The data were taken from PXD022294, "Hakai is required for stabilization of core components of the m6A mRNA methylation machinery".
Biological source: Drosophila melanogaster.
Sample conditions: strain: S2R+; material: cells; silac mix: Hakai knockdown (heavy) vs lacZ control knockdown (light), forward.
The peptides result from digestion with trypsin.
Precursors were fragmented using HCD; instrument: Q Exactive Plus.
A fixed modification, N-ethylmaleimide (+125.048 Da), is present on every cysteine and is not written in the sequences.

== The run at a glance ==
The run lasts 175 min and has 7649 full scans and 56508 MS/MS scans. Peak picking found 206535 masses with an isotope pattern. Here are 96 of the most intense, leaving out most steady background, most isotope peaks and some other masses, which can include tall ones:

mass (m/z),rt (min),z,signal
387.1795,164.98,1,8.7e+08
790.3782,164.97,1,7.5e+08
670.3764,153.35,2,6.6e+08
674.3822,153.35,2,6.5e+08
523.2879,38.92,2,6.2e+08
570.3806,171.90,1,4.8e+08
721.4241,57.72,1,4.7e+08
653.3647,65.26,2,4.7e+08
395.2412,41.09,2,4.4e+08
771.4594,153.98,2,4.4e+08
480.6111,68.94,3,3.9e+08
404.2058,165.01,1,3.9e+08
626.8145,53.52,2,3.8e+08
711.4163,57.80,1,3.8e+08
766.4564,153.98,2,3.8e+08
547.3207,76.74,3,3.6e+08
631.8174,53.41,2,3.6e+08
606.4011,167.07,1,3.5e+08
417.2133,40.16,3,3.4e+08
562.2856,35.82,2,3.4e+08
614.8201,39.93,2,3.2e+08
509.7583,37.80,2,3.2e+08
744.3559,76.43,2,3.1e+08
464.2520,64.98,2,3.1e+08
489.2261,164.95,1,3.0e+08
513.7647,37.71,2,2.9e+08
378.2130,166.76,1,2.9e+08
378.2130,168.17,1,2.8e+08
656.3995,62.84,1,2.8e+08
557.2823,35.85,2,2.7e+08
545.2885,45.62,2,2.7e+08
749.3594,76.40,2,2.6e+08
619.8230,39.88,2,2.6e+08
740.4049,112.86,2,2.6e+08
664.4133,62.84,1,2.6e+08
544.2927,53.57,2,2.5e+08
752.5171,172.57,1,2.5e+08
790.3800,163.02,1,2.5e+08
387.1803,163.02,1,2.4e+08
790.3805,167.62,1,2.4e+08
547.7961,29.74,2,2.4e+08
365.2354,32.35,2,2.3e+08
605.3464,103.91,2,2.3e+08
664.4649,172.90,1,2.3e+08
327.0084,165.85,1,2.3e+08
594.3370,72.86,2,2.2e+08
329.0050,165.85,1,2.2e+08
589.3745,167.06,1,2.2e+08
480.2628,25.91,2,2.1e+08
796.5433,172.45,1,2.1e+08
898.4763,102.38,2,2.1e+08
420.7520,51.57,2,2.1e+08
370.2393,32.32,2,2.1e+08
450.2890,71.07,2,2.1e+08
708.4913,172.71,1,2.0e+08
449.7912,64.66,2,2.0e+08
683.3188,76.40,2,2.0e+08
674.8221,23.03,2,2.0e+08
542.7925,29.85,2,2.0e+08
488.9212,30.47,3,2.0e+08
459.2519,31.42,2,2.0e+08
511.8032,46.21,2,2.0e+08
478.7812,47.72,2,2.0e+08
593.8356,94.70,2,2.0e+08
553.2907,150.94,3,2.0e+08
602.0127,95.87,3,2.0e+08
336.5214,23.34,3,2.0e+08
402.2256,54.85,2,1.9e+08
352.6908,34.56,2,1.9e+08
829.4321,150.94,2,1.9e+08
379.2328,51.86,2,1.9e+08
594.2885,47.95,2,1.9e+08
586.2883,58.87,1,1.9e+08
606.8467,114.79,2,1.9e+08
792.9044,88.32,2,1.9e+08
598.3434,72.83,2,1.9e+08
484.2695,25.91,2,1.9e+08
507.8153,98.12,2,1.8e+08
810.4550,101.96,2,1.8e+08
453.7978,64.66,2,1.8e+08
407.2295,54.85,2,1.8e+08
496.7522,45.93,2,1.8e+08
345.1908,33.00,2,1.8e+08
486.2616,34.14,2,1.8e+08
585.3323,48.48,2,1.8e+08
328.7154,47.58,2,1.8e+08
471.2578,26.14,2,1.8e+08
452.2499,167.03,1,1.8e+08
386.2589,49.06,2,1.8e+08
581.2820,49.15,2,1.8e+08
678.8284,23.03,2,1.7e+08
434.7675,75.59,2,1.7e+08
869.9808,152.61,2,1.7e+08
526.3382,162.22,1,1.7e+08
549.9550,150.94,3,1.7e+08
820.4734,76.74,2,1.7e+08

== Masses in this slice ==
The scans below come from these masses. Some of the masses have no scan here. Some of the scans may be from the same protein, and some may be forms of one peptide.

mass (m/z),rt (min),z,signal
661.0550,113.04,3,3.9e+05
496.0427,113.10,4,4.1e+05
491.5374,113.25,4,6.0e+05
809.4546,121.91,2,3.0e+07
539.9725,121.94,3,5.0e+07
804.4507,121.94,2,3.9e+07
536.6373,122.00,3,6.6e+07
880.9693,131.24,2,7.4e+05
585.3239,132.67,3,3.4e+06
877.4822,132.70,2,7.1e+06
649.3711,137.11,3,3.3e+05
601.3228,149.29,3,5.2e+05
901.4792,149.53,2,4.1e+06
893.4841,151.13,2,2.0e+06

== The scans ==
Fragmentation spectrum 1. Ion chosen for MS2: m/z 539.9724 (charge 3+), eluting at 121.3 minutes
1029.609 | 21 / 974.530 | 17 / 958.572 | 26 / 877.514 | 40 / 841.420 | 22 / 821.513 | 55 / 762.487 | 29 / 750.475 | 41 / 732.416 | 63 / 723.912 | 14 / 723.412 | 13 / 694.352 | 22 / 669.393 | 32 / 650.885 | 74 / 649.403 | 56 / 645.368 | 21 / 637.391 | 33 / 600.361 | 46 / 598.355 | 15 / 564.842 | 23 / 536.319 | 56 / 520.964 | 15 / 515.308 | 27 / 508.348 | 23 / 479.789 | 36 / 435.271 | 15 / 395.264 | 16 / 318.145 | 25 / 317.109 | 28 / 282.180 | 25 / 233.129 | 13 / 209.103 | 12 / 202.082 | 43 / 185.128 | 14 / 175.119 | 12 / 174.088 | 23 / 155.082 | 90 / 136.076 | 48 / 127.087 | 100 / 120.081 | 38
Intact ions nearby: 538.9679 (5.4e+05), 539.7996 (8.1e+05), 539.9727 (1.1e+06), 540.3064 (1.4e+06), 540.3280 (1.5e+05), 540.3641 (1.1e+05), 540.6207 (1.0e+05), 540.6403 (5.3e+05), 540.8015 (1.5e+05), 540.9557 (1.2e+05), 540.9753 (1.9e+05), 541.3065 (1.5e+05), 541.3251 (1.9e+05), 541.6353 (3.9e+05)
Interpreted peaks: 185.128 y_1 +R(+10), 282.180 y_2 +P, 395.264 y_3 +I, 508.348 y_4 +I, 637.391 y_5 +E, 750.475 y_6 +L, 821.513 y_7 +A, 958.572 y_8 +H, 479.789 y_8²⁺, 1029.609 y_9 +A, 515.308 y_9²⁺, 564.842 y_10²⁺ +V, 600.361 y_11²⁺ +A, 650.885 y_12²⁺ +T, 732.416 y_13²⁺ +Y, 520.964 y_14³⁺ +P, 155.082 b_2 +GP, 318.145 b_3 +Y, 723.412 y_13-H2O²⁺, 127.087 a_2, 209.103 internal AH, 136.076 immonium Y, 723.912 y_13-H2O²⁺ M+1
Proposed sequence: GPYTAVAHALEIIPR(+10)
Confidence: 0.99
Protein: T-complex protein 1 subunit gamma (CCT3, P48605)

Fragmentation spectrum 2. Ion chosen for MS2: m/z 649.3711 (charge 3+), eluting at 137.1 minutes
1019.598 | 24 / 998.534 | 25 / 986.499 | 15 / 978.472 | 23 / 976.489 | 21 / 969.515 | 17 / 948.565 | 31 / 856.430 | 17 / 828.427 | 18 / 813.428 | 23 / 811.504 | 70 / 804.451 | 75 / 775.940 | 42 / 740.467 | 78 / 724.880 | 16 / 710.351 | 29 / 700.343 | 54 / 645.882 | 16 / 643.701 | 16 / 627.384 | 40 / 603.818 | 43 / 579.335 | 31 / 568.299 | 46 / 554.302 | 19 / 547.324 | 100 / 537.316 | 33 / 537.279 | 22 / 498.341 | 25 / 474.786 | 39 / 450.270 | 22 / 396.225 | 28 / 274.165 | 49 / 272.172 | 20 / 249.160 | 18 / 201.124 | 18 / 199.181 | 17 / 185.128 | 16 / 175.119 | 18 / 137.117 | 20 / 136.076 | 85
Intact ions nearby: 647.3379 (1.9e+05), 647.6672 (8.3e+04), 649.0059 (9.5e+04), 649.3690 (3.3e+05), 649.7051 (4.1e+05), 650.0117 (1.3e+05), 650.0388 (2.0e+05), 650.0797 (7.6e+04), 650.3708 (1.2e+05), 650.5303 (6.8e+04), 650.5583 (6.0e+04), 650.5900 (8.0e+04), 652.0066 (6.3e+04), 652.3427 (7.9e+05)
Interpreted peaks: 175.119 y_1 +R, 272.172 y_2 +P, 498.341 y_4 +II, 627.384 y_5 +E, 740.467 y_6 +L, 811.504 y_7 +A, 948.565 y_8 +H, 474.786 y_8²⁺, 1019.598 y_9 +A, 645.882 y_12²⁺ +TAV, 775.940 y_14²⁺ +PY, 804.451 y_15²⁺ +G, 579.335 y_16³⁺ +K, 396.225 b_4, 828.427 b_8, 998.534 b_10 +VA, 568.299 b_11²⁺ +H, 603.818 b_12²⁺ +A, 724.880 b_14²⁺ +LE, 185.128 internal AL, 136.076 immonium Y
Proposed sequence: (pyro)-QVKGPYTAVAHALEIIPR
Confidence: 0.99
Protein: T-complex protein 1 subunit gamma (CCT3, P48605)

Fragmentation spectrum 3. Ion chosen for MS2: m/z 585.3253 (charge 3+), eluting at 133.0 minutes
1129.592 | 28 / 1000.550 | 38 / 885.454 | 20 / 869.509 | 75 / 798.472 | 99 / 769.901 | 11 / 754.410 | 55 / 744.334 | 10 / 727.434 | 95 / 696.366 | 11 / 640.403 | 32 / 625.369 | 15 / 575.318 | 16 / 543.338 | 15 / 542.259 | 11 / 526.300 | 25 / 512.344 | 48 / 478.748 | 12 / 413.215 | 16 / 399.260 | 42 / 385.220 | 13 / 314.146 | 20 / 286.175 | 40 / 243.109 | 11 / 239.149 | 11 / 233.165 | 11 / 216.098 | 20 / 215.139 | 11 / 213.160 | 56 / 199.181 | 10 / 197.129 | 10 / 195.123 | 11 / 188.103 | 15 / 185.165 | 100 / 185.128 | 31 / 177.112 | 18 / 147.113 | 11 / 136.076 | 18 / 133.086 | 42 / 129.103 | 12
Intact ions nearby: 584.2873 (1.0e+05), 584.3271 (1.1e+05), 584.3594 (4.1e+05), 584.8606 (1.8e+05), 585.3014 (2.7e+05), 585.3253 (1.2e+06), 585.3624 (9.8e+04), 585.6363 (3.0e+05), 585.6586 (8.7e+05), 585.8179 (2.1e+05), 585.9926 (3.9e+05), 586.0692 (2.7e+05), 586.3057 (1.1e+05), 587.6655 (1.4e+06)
Interpreted peaks: 185.128 y_1 +R(+10), 286.175 y_2 +T, 399.260 y_3 +L, 512.344 y_4 +L, 640.403 y_5 +Q, 727.434 y_6 +S, 798.472 y_7 +A, 869.509 y_8 +A, 1000.550 y_9 +M, 1129.592 y_10 +E, 213.160 b_2 +LV, 526.300 b_7, 625.369 b_8 +V, 754.410 b_9 +E, 885.454 b_10 +M, 185.165 a_2, 188.103 internal SQ-CO, 197.129 internal LT-H2O, 215.139 internal LT, 216.098 internal SQ, 243.109 internal AGGG
Proposed sequence: LVAGGGAVEMAASQLLTR(+10)
Confidence: 0.99
Protein: T-complex protein 1 subunit gamma (CCT3, P48605)

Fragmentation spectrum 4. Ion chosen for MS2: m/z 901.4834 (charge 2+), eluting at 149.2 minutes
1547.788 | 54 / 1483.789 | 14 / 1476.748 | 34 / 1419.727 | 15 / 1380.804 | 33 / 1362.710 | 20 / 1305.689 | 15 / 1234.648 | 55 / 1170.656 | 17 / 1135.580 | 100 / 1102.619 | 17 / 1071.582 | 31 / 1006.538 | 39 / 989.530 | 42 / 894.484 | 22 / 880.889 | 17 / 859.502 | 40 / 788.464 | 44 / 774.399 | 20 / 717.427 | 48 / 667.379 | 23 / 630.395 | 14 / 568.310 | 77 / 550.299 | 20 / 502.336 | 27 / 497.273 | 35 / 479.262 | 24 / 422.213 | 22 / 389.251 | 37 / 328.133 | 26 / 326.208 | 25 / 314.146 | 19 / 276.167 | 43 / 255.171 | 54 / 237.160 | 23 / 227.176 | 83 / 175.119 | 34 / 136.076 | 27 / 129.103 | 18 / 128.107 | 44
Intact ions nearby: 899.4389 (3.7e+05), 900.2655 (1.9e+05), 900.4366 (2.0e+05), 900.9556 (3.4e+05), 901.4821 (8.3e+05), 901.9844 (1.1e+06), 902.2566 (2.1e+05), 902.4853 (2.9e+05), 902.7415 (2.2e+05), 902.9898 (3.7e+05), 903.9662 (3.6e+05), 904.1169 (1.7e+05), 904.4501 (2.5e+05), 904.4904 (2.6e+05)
Interpreted peaks: no assignments
Proposed sequence: no reliable match

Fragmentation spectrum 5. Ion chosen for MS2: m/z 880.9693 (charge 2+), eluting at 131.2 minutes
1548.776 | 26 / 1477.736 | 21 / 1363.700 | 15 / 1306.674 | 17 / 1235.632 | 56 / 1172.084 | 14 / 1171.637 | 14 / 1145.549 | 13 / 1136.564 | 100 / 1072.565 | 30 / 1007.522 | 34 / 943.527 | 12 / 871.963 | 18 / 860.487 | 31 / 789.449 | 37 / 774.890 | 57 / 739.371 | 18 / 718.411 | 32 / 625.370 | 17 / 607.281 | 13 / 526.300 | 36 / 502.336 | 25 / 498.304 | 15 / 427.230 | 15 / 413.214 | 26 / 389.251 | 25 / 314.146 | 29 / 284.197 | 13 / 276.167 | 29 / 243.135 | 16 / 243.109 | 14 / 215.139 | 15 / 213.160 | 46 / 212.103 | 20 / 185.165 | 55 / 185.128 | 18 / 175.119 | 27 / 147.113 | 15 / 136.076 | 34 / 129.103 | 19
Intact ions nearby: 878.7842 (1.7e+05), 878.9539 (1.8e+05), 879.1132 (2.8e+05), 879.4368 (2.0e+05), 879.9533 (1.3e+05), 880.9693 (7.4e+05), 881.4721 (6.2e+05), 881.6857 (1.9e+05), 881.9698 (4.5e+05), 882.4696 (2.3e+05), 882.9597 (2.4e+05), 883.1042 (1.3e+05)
Relative to scan 3, the neutral mass is about 6.97 Da heavier. The peaks in common include that scan's b_2, b_7 and b_8. Moved by the same mass: that scan's y_9 to 1007.522, y_10 to 1136.564.
Interpreted peaks: 175.119 y_1 +R, 276.167 y_2 +T, 389.251 y_3 +L, 502.336 y_4 +L, 718.411 y_6 +SQ(deam), 789.449 y_7 +A, 860.487 y_8 +A, 1007.522 y_9 +M(ox), 1136.564 y_10 +E, 1235.632 y_11 +V, 1306.674 y_12 +A, 1363.700 y_13 +G, 1477.736 y_15 +GG, 739.371 y_15²⁺, 1548.776 y_16 +A, 774.890 y_16²⁺, 213.160 b_2 +LV, 284.197 b_3 +A, 526.300 b_7, 625.370 b_8 +V, 943.527 y_9-CH4SO, 1072.565 y_10-CH4SO, 1171.637 y_11-CH4SO, 185.165 a_2, 498.304 a_7, 871.963 prec-H2O²⁺, 215.139 internal LT, 243.109 internal AGGG, 243.135 internal Q(deam)L
Proposed sequence: LVAGGGAVEM(ox)AASQ(deam)LLTR
Confidence: 0.98
Protein: T-complex protein 1 subunit gamma (CCT3, P48605)

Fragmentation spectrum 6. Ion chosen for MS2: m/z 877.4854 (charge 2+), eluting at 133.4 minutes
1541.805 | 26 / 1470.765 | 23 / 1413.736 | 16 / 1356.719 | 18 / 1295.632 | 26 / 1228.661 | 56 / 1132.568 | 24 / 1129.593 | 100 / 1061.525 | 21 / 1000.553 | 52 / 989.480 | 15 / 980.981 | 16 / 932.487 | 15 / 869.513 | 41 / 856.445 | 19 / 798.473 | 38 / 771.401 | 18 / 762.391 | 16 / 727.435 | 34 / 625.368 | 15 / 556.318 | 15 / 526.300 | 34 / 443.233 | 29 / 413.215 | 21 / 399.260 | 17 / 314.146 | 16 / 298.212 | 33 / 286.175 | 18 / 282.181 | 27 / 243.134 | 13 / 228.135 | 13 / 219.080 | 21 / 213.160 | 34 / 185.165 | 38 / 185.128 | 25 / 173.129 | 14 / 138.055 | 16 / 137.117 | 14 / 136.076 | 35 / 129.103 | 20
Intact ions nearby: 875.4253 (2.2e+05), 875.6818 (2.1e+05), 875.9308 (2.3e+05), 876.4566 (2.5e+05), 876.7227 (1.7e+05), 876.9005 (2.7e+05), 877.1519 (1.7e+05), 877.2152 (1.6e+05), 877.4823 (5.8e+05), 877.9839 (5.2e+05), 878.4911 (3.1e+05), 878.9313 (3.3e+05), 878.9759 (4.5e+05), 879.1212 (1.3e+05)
Same neutral mass as scan 3, at another charge and at about the same time. Shared peaks include that scan's y_1, y_2, y_3, y_6, y_7, y_8, y_9 and y_10.
Interpreted peaks: 185.128 y_1 +R(+10), 286.175 y_2 +T, 399.260 y_3 +L, 727.435 y_6 +SQL, 798.473 y_7 +A, 869.513 y_8 +A, 1000.553 y_9 +M, 1129.593 y_10 +E, 1228.661 y_11 +V, 1356.719 y_13 +GA, 1413.736 y_14 +G, 1470.765 y_15 +G, 1541.805 y_16 +A, 771.401 y_16²⁺, 213.160 b_2 +LV, 526.300 b_7, 625.368 b_8 +V, 185.165 a_2, 228.135 internal VAG
Proposed sequence: LVAGGGAVEMAASQLLTR(+10)
Confidence: 0.99
Protein: T-complex protein 1 subunit gamma (CCT3, P48605)

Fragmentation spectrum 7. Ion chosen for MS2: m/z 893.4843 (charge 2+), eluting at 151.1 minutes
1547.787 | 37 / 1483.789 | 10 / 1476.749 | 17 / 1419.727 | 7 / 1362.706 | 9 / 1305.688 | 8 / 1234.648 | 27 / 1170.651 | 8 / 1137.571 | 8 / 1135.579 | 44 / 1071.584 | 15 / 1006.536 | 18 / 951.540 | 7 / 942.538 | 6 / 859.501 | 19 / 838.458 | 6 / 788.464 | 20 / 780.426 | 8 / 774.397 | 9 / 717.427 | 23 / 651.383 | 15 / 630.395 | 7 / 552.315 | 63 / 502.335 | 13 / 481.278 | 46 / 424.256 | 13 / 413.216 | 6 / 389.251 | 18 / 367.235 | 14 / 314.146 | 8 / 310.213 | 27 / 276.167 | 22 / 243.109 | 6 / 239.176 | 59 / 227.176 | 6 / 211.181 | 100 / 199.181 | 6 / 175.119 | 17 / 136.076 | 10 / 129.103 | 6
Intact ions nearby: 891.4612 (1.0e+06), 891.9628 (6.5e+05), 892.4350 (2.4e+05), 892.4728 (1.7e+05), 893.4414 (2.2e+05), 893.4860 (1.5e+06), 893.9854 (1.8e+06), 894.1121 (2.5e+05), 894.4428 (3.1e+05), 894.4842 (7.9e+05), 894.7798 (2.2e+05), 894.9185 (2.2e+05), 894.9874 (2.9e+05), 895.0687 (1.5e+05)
Relative to scan 5, the neutral mass is about 25.03 Da heavier. Shared peaks include scan 5's y_1, y_2, y_3 and y_4.
Interpreted peaks: 175.119 y_1 +R, 276.167 y_2 +T, 389.251 y_3 +L, 502.335 y_4 +L, 630.395 y_5 +Q, 717.427 y_6 +S, 788.464 y_7 +A, 859.501 y_8 +A, 1006.536 y_9 +M(ox), 1135.579 y_10 +E, 1234.648 y_11 +V, 1305.688 y_12 +A, 1362.706 y_13 +G, 1419.727 y_14 +G, 1476.749 y_15 +G, 1547.787 y_16 +A, 774.397 y_16²⁺, 239.176 b_2 +(+26)-LV, 310.213 b_3 +A, 367.235 b_4 +G, 424.256 b_5 +G, 481.278 b_6 +G, 552.315 b_7 +A, 651.383 b_8 +V, 780.426 b_9 +E, 942.538 y_9-CH4SO, 1071.584 y_10-CH4SO, 1170.651 y_11-CH4SO, 1483.789 y_16-CH4SO, 211.181 a_2, 199.181 internal LL-CO, 227.176 internal LL, 243.109 internal AGGG
Proposed sequence: (+26)-LVAGGGAVEM(ox)AASQLLTR
Confidence: 0.90
Protein: T-complex protein 1 subunit gamma (CCT3, P48605)

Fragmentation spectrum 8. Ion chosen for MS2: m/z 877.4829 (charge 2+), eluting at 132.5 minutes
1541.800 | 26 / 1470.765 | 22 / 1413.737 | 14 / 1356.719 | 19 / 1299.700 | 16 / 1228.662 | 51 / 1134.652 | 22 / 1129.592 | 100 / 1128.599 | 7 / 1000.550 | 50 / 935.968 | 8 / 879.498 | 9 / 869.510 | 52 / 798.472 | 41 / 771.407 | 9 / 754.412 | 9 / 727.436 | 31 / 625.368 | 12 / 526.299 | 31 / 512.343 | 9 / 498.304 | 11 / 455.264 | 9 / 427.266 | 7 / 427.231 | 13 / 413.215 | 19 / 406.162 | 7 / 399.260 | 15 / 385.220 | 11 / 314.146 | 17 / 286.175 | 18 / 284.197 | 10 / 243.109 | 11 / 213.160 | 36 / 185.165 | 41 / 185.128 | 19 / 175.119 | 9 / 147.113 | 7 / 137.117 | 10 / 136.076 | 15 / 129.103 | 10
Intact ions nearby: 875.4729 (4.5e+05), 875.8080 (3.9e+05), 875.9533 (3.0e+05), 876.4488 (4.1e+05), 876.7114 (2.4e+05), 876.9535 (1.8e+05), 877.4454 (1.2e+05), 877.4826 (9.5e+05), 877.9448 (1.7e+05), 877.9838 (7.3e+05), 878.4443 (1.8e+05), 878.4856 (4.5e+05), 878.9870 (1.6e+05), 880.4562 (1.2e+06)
The same neutral mass as scan 3, in a different charge state. Shared peaks include that scan's y_2, y_3, y_4, y_6, y_7, y_8, y_9 and y_10.
Interpreted peaks: 185.128 y_1 +R(+10), 286.175 y_2 +T, 399.260 y_3 +L, 512.343 y_4 +L, 727.436 y_6 +SQ, 798.472 y_7 +A, 869.510 y_8 +A, 1000.550 y_9 +M, 1129.592 y_10 +E, 1228.662 y_11 +V, 1299.700 y_12 +A, 1356.719 y_13 +G, 1413.737 y_14 +G, 1470.765 y_15 +G, 1541.800 y_16 +A, 771.407 y_16²⁺, 213.160 b_2 +LV, 284.197 b_3 +A, 455.264 b_6 +GGG, 526.299 b_7 +A, 625.368 b_8 +V, 754.412 b_9 +E, 185.165 a_2, 427.266 a_6, 498.304 a_7, 243.109 internal AGGG
Proposed sequence: LVAGGGAVEMAASQLLTR(+10)
Confidence: 0.99
Protein: T-complex protein 1 subunit gamma (CCT3, P48605)

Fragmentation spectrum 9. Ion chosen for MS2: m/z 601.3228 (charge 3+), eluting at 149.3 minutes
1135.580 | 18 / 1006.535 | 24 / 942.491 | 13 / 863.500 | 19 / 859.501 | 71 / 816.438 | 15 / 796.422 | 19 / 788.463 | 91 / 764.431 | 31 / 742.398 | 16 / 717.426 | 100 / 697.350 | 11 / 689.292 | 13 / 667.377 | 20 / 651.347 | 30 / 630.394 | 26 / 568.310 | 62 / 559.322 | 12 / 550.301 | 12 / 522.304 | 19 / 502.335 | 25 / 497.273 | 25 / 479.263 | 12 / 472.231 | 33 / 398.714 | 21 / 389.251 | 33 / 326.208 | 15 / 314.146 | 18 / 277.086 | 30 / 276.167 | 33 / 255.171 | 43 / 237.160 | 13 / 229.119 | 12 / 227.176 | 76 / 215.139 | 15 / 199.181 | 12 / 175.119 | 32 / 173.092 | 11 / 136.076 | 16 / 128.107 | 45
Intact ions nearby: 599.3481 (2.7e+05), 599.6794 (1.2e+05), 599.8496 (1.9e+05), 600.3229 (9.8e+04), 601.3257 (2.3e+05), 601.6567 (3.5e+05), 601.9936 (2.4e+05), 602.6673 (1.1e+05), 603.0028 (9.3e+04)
Against scan 7, the neutral mass is about 15.99 Da heavier. Shared peaks include scan 7's y_3, y_4, y_5, y_6, y_7, y_8, y_9 and y_10. Shifted by that mass: that scan's b_2 to 255.171, b_3 to 326.208, b_6 to 497.273, b_7 to 568.310, b_8 to 667.377.
Interpreted peaks: 175.119 y_1 +R, 276.167 y_2 +T, 389.251 y_3 +L, 502.335 y_4 +L, 630.394 y_5 +Q, 717.426 y_6 +S, 788.463 y_7 +A, 859.501 y_8 +A, 1006.535 y_9 +M(ox), 1135.580 y_10 +E, 255.171 b_2 +(ac)-LV, 326.208 b_3 +A, 497.273 b_6 +GGG, 568.310 b_7 +A, 667.377 b_8 +V, 796.422 b_9 +E, 237.160 b_2-H2O, 479.263 b_6-H2O, 550.301 b_7-H2O, 128.107 a_1, 227.176 a_2, 215.139 internal LT, 229.119 internal VE, 277.086 internal EM(ox)
Proposed sequence: (ac)-LVAGGGAVEM(ox)AASQLLTR
Confidence: 0.70
Competing matches: anything else (confidence 0.30)
Protein: T-complex protein 1 subunit gamma (CCT3, P48605), if the peptide is right

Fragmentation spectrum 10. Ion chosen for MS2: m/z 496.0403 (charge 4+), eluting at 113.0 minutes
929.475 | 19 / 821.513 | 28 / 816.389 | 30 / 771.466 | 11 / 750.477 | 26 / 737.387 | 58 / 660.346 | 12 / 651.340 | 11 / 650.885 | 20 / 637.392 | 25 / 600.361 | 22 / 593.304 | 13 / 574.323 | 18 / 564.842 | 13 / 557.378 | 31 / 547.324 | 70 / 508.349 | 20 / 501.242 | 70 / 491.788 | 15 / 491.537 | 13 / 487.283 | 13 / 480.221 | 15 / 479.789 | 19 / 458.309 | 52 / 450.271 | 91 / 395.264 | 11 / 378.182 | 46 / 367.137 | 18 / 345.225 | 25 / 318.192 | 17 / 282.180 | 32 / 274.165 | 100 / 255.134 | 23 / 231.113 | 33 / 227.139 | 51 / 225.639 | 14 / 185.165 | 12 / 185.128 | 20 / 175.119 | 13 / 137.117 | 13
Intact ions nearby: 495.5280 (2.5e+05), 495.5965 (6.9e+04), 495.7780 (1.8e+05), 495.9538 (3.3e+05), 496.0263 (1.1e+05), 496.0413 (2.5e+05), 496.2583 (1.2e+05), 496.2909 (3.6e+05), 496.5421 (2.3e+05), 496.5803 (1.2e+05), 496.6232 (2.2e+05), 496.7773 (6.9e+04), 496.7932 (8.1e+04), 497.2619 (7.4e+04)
Relative to scan 1, the neutral mass is about 363.24 Da heavier. Recurring here: scan 1's y_4, y_5, y_6, y_7, y_8²⁺, y_10²⁺, y_11²⁺ and y_12²⁺.
Interpreted peaks: 185.128 y_1 +R(+10), 282.180 y_2 +P, 395.264 y_3 +I, 508.349 y_4 +I, 637.392 y_5 +E, 750.477 y_6 +L, 821.513 y_7 +A, 479.789 y_8²⁺ +H, 564.842 y_10²⁺ +VA, 600.361 y_11²⁺ +A, 650.885 y_12²⁺ +T, 491.537 prec-H2O⁴⁺, 491.788 prec-NH3⁴⁺
Proposed sequence: QVK(+8)GPYTAVAHALEIIPR(+10)
Confidence: 0.99
Protein: T-complex protein 1 subunit gamma (CCT3, P48605)

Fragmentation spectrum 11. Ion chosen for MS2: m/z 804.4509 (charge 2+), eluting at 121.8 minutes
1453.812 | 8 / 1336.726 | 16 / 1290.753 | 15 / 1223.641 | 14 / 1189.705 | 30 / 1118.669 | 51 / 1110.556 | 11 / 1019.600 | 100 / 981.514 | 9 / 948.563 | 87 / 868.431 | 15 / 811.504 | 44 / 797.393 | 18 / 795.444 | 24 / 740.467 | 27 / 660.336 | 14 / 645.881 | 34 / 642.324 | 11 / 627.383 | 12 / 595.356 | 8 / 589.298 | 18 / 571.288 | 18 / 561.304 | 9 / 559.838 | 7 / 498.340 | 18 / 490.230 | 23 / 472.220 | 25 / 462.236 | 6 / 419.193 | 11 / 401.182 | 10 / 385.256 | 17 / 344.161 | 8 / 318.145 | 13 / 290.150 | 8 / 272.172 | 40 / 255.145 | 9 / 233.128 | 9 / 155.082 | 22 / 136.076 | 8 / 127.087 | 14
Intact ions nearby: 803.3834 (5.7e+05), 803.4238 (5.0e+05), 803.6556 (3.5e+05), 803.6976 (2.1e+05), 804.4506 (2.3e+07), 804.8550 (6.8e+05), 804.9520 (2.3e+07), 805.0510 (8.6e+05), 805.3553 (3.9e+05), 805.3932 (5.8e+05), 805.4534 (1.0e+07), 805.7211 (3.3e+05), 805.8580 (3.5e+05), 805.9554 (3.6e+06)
Against scan 1, this peptide measures about 10.01 Da lighter. The peaks in common include scan 1's b_2 and b_3. Shifted by that mass: scan 1's y_2 to 272.172, y_3 to 385.256, y_4 to 498.340, y_5 to 627.383, y_6 to 740.467.
Interpreted peaks: 272.172 y_2 +PR, 385.256 y_3 +I, 498.340 y_4 +I, 627.383 y_5 +E, 740.467 y_6 +L, 811.504 y_7 +A, 948.563 y_8 +H, 1019.600 y_9 +A, 1118.669 y_10 +V, 559.838 y_10²⁺, 1189.705 y_11 +A, 595.356 y_11²⁺, 1290.753 y_12 +T, 645.881 y_12²⁺, 1453.812 y_13 +Y, 155.082 b_2 +GP, 318.145 b_3 +Y, 419.193 b_4 +T, 490.230 b_5 +A, 589.298 b_6 +V, 660.336 b_7 +A, 797.393 b_8 +H, 868.431 b_9 +A, 981.514 b_10 +L, 1110.556 b_11 +E, 1223.641 b_12 +I, 1336.726 b_13 +I, 255.145 y_2-NH3, 401.182 b_4-H2O, 472.220 b_5-H2O, 571.288 b_6-H2O, 642.324 b_7-H2O, 127.087 a_2, 290.150 a_3, 462.236 a_5, 561.304 a_6, 795.444 prec-H2O²⁺, 136.076 immonium Y
Proposed sequence: GPYTAVAHALEIIPR
Confidence: 0.99
Protein: T-complex protein 1 subunit gamma (CCT3, P48605)

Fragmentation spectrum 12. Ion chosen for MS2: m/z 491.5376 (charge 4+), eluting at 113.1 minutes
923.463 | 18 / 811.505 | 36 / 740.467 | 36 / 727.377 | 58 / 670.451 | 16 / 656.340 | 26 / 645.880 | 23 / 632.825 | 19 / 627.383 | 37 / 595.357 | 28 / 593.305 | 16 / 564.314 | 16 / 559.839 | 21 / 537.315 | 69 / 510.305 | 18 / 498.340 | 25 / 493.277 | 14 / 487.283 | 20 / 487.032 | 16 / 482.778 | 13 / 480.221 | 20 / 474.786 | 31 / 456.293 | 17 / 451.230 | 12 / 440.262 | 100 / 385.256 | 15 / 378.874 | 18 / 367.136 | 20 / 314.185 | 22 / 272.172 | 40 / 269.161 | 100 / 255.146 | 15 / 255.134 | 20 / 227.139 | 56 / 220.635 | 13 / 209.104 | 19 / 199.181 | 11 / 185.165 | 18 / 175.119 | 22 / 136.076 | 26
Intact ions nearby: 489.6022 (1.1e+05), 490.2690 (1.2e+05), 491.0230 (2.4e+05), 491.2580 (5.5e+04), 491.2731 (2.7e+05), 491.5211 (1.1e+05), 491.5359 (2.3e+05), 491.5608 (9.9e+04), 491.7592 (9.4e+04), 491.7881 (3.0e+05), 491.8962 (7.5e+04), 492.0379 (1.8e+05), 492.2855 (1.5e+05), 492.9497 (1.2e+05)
Compared with scan 2, this peptide measures about 17.03 Da heavier. Shared peaks include that scan's y_1, y_2, y_4, y_5, y_6, y_7, y_8²⁺ and y_12²⁺.
Interpreted peaks: 175.119 y_1 +R, 272.172 y_2 +P, 385.256 y_3 +I, 498.340 y_4 +I, 627.383 y_5 +E, 740.467 y_6 +L, 811.505 y_7 +A, 474.786 y_8²⁺ +H, 559.839 y_10²⁺ +VA, 595.357 y_11²⁺ +A, 645.880 y_12²⁺ +T, 510.305 b_5, 255.146 y_2-NH3, 493.277 b_5-NH3, 656.340 b_6-NH3, 487.032 prec-H2O⁴⁺, 487.283 prec-NH3⁴⁺, 209.104 internal AH, 451.230 internal HALE, 136.076 immonium Y
Proposed sequence: QVKGPYTAVAHALEIIPR
Confidence: 0.90
Protein: T-complex protein 1 subunit gamma (CCT3, P48605)

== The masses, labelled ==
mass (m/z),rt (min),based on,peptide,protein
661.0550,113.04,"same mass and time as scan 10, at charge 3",QVK(+8)GPYTAVAHALEIIPR(+10),CCT3
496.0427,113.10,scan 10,QVK(+8)GPYTAVAHALEIIPR(+10),CCT3
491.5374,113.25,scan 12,QVKGPYTAVAHALEIIPR,CCT3
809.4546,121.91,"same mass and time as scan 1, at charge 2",GPYTAVAHALEIIPR(+10),CCT3
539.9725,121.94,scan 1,GPYTAVAHALEIIPR(+10),CCT3
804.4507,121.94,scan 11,GPYTAVAHALEIIPR,CCT3
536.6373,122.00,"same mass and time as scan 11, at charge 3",GPYTAVAHALEIIPR,CCT3
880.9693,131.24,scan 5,LVAGGGAVEM(ox)AASQ(deam)LLTR,CCT3
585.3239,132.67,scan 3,LVAGGGAVEMAASQLLTR(+10),CCT3
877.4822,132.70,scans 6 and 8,LVAGGGAVEMAASQLLTR(+10),CCT3
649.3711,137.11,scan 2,(pyro)-QVKGPYTAVAHALEIIPR,CCT3
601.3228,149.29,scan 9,(ac)-LVAGGGAVEM(ox)AASQLLTR (uncertain),"CCT3, if the peptide is right"
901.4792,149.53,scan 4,unassigned,-
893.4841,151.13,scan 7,(+26)-LVAGGGAVEM(ox)AASQLLTR,CCT3

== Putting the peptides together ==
- Scans 1, 2, 3, 5, 6, 7, 8, 10, 11 and 12: 3 peptides of T-complex protein 1 subunit gamma (CCT3, P48605). These scans cover residues 409-426 and 428-445 of its 544 residues. Scan 9 may belong here too.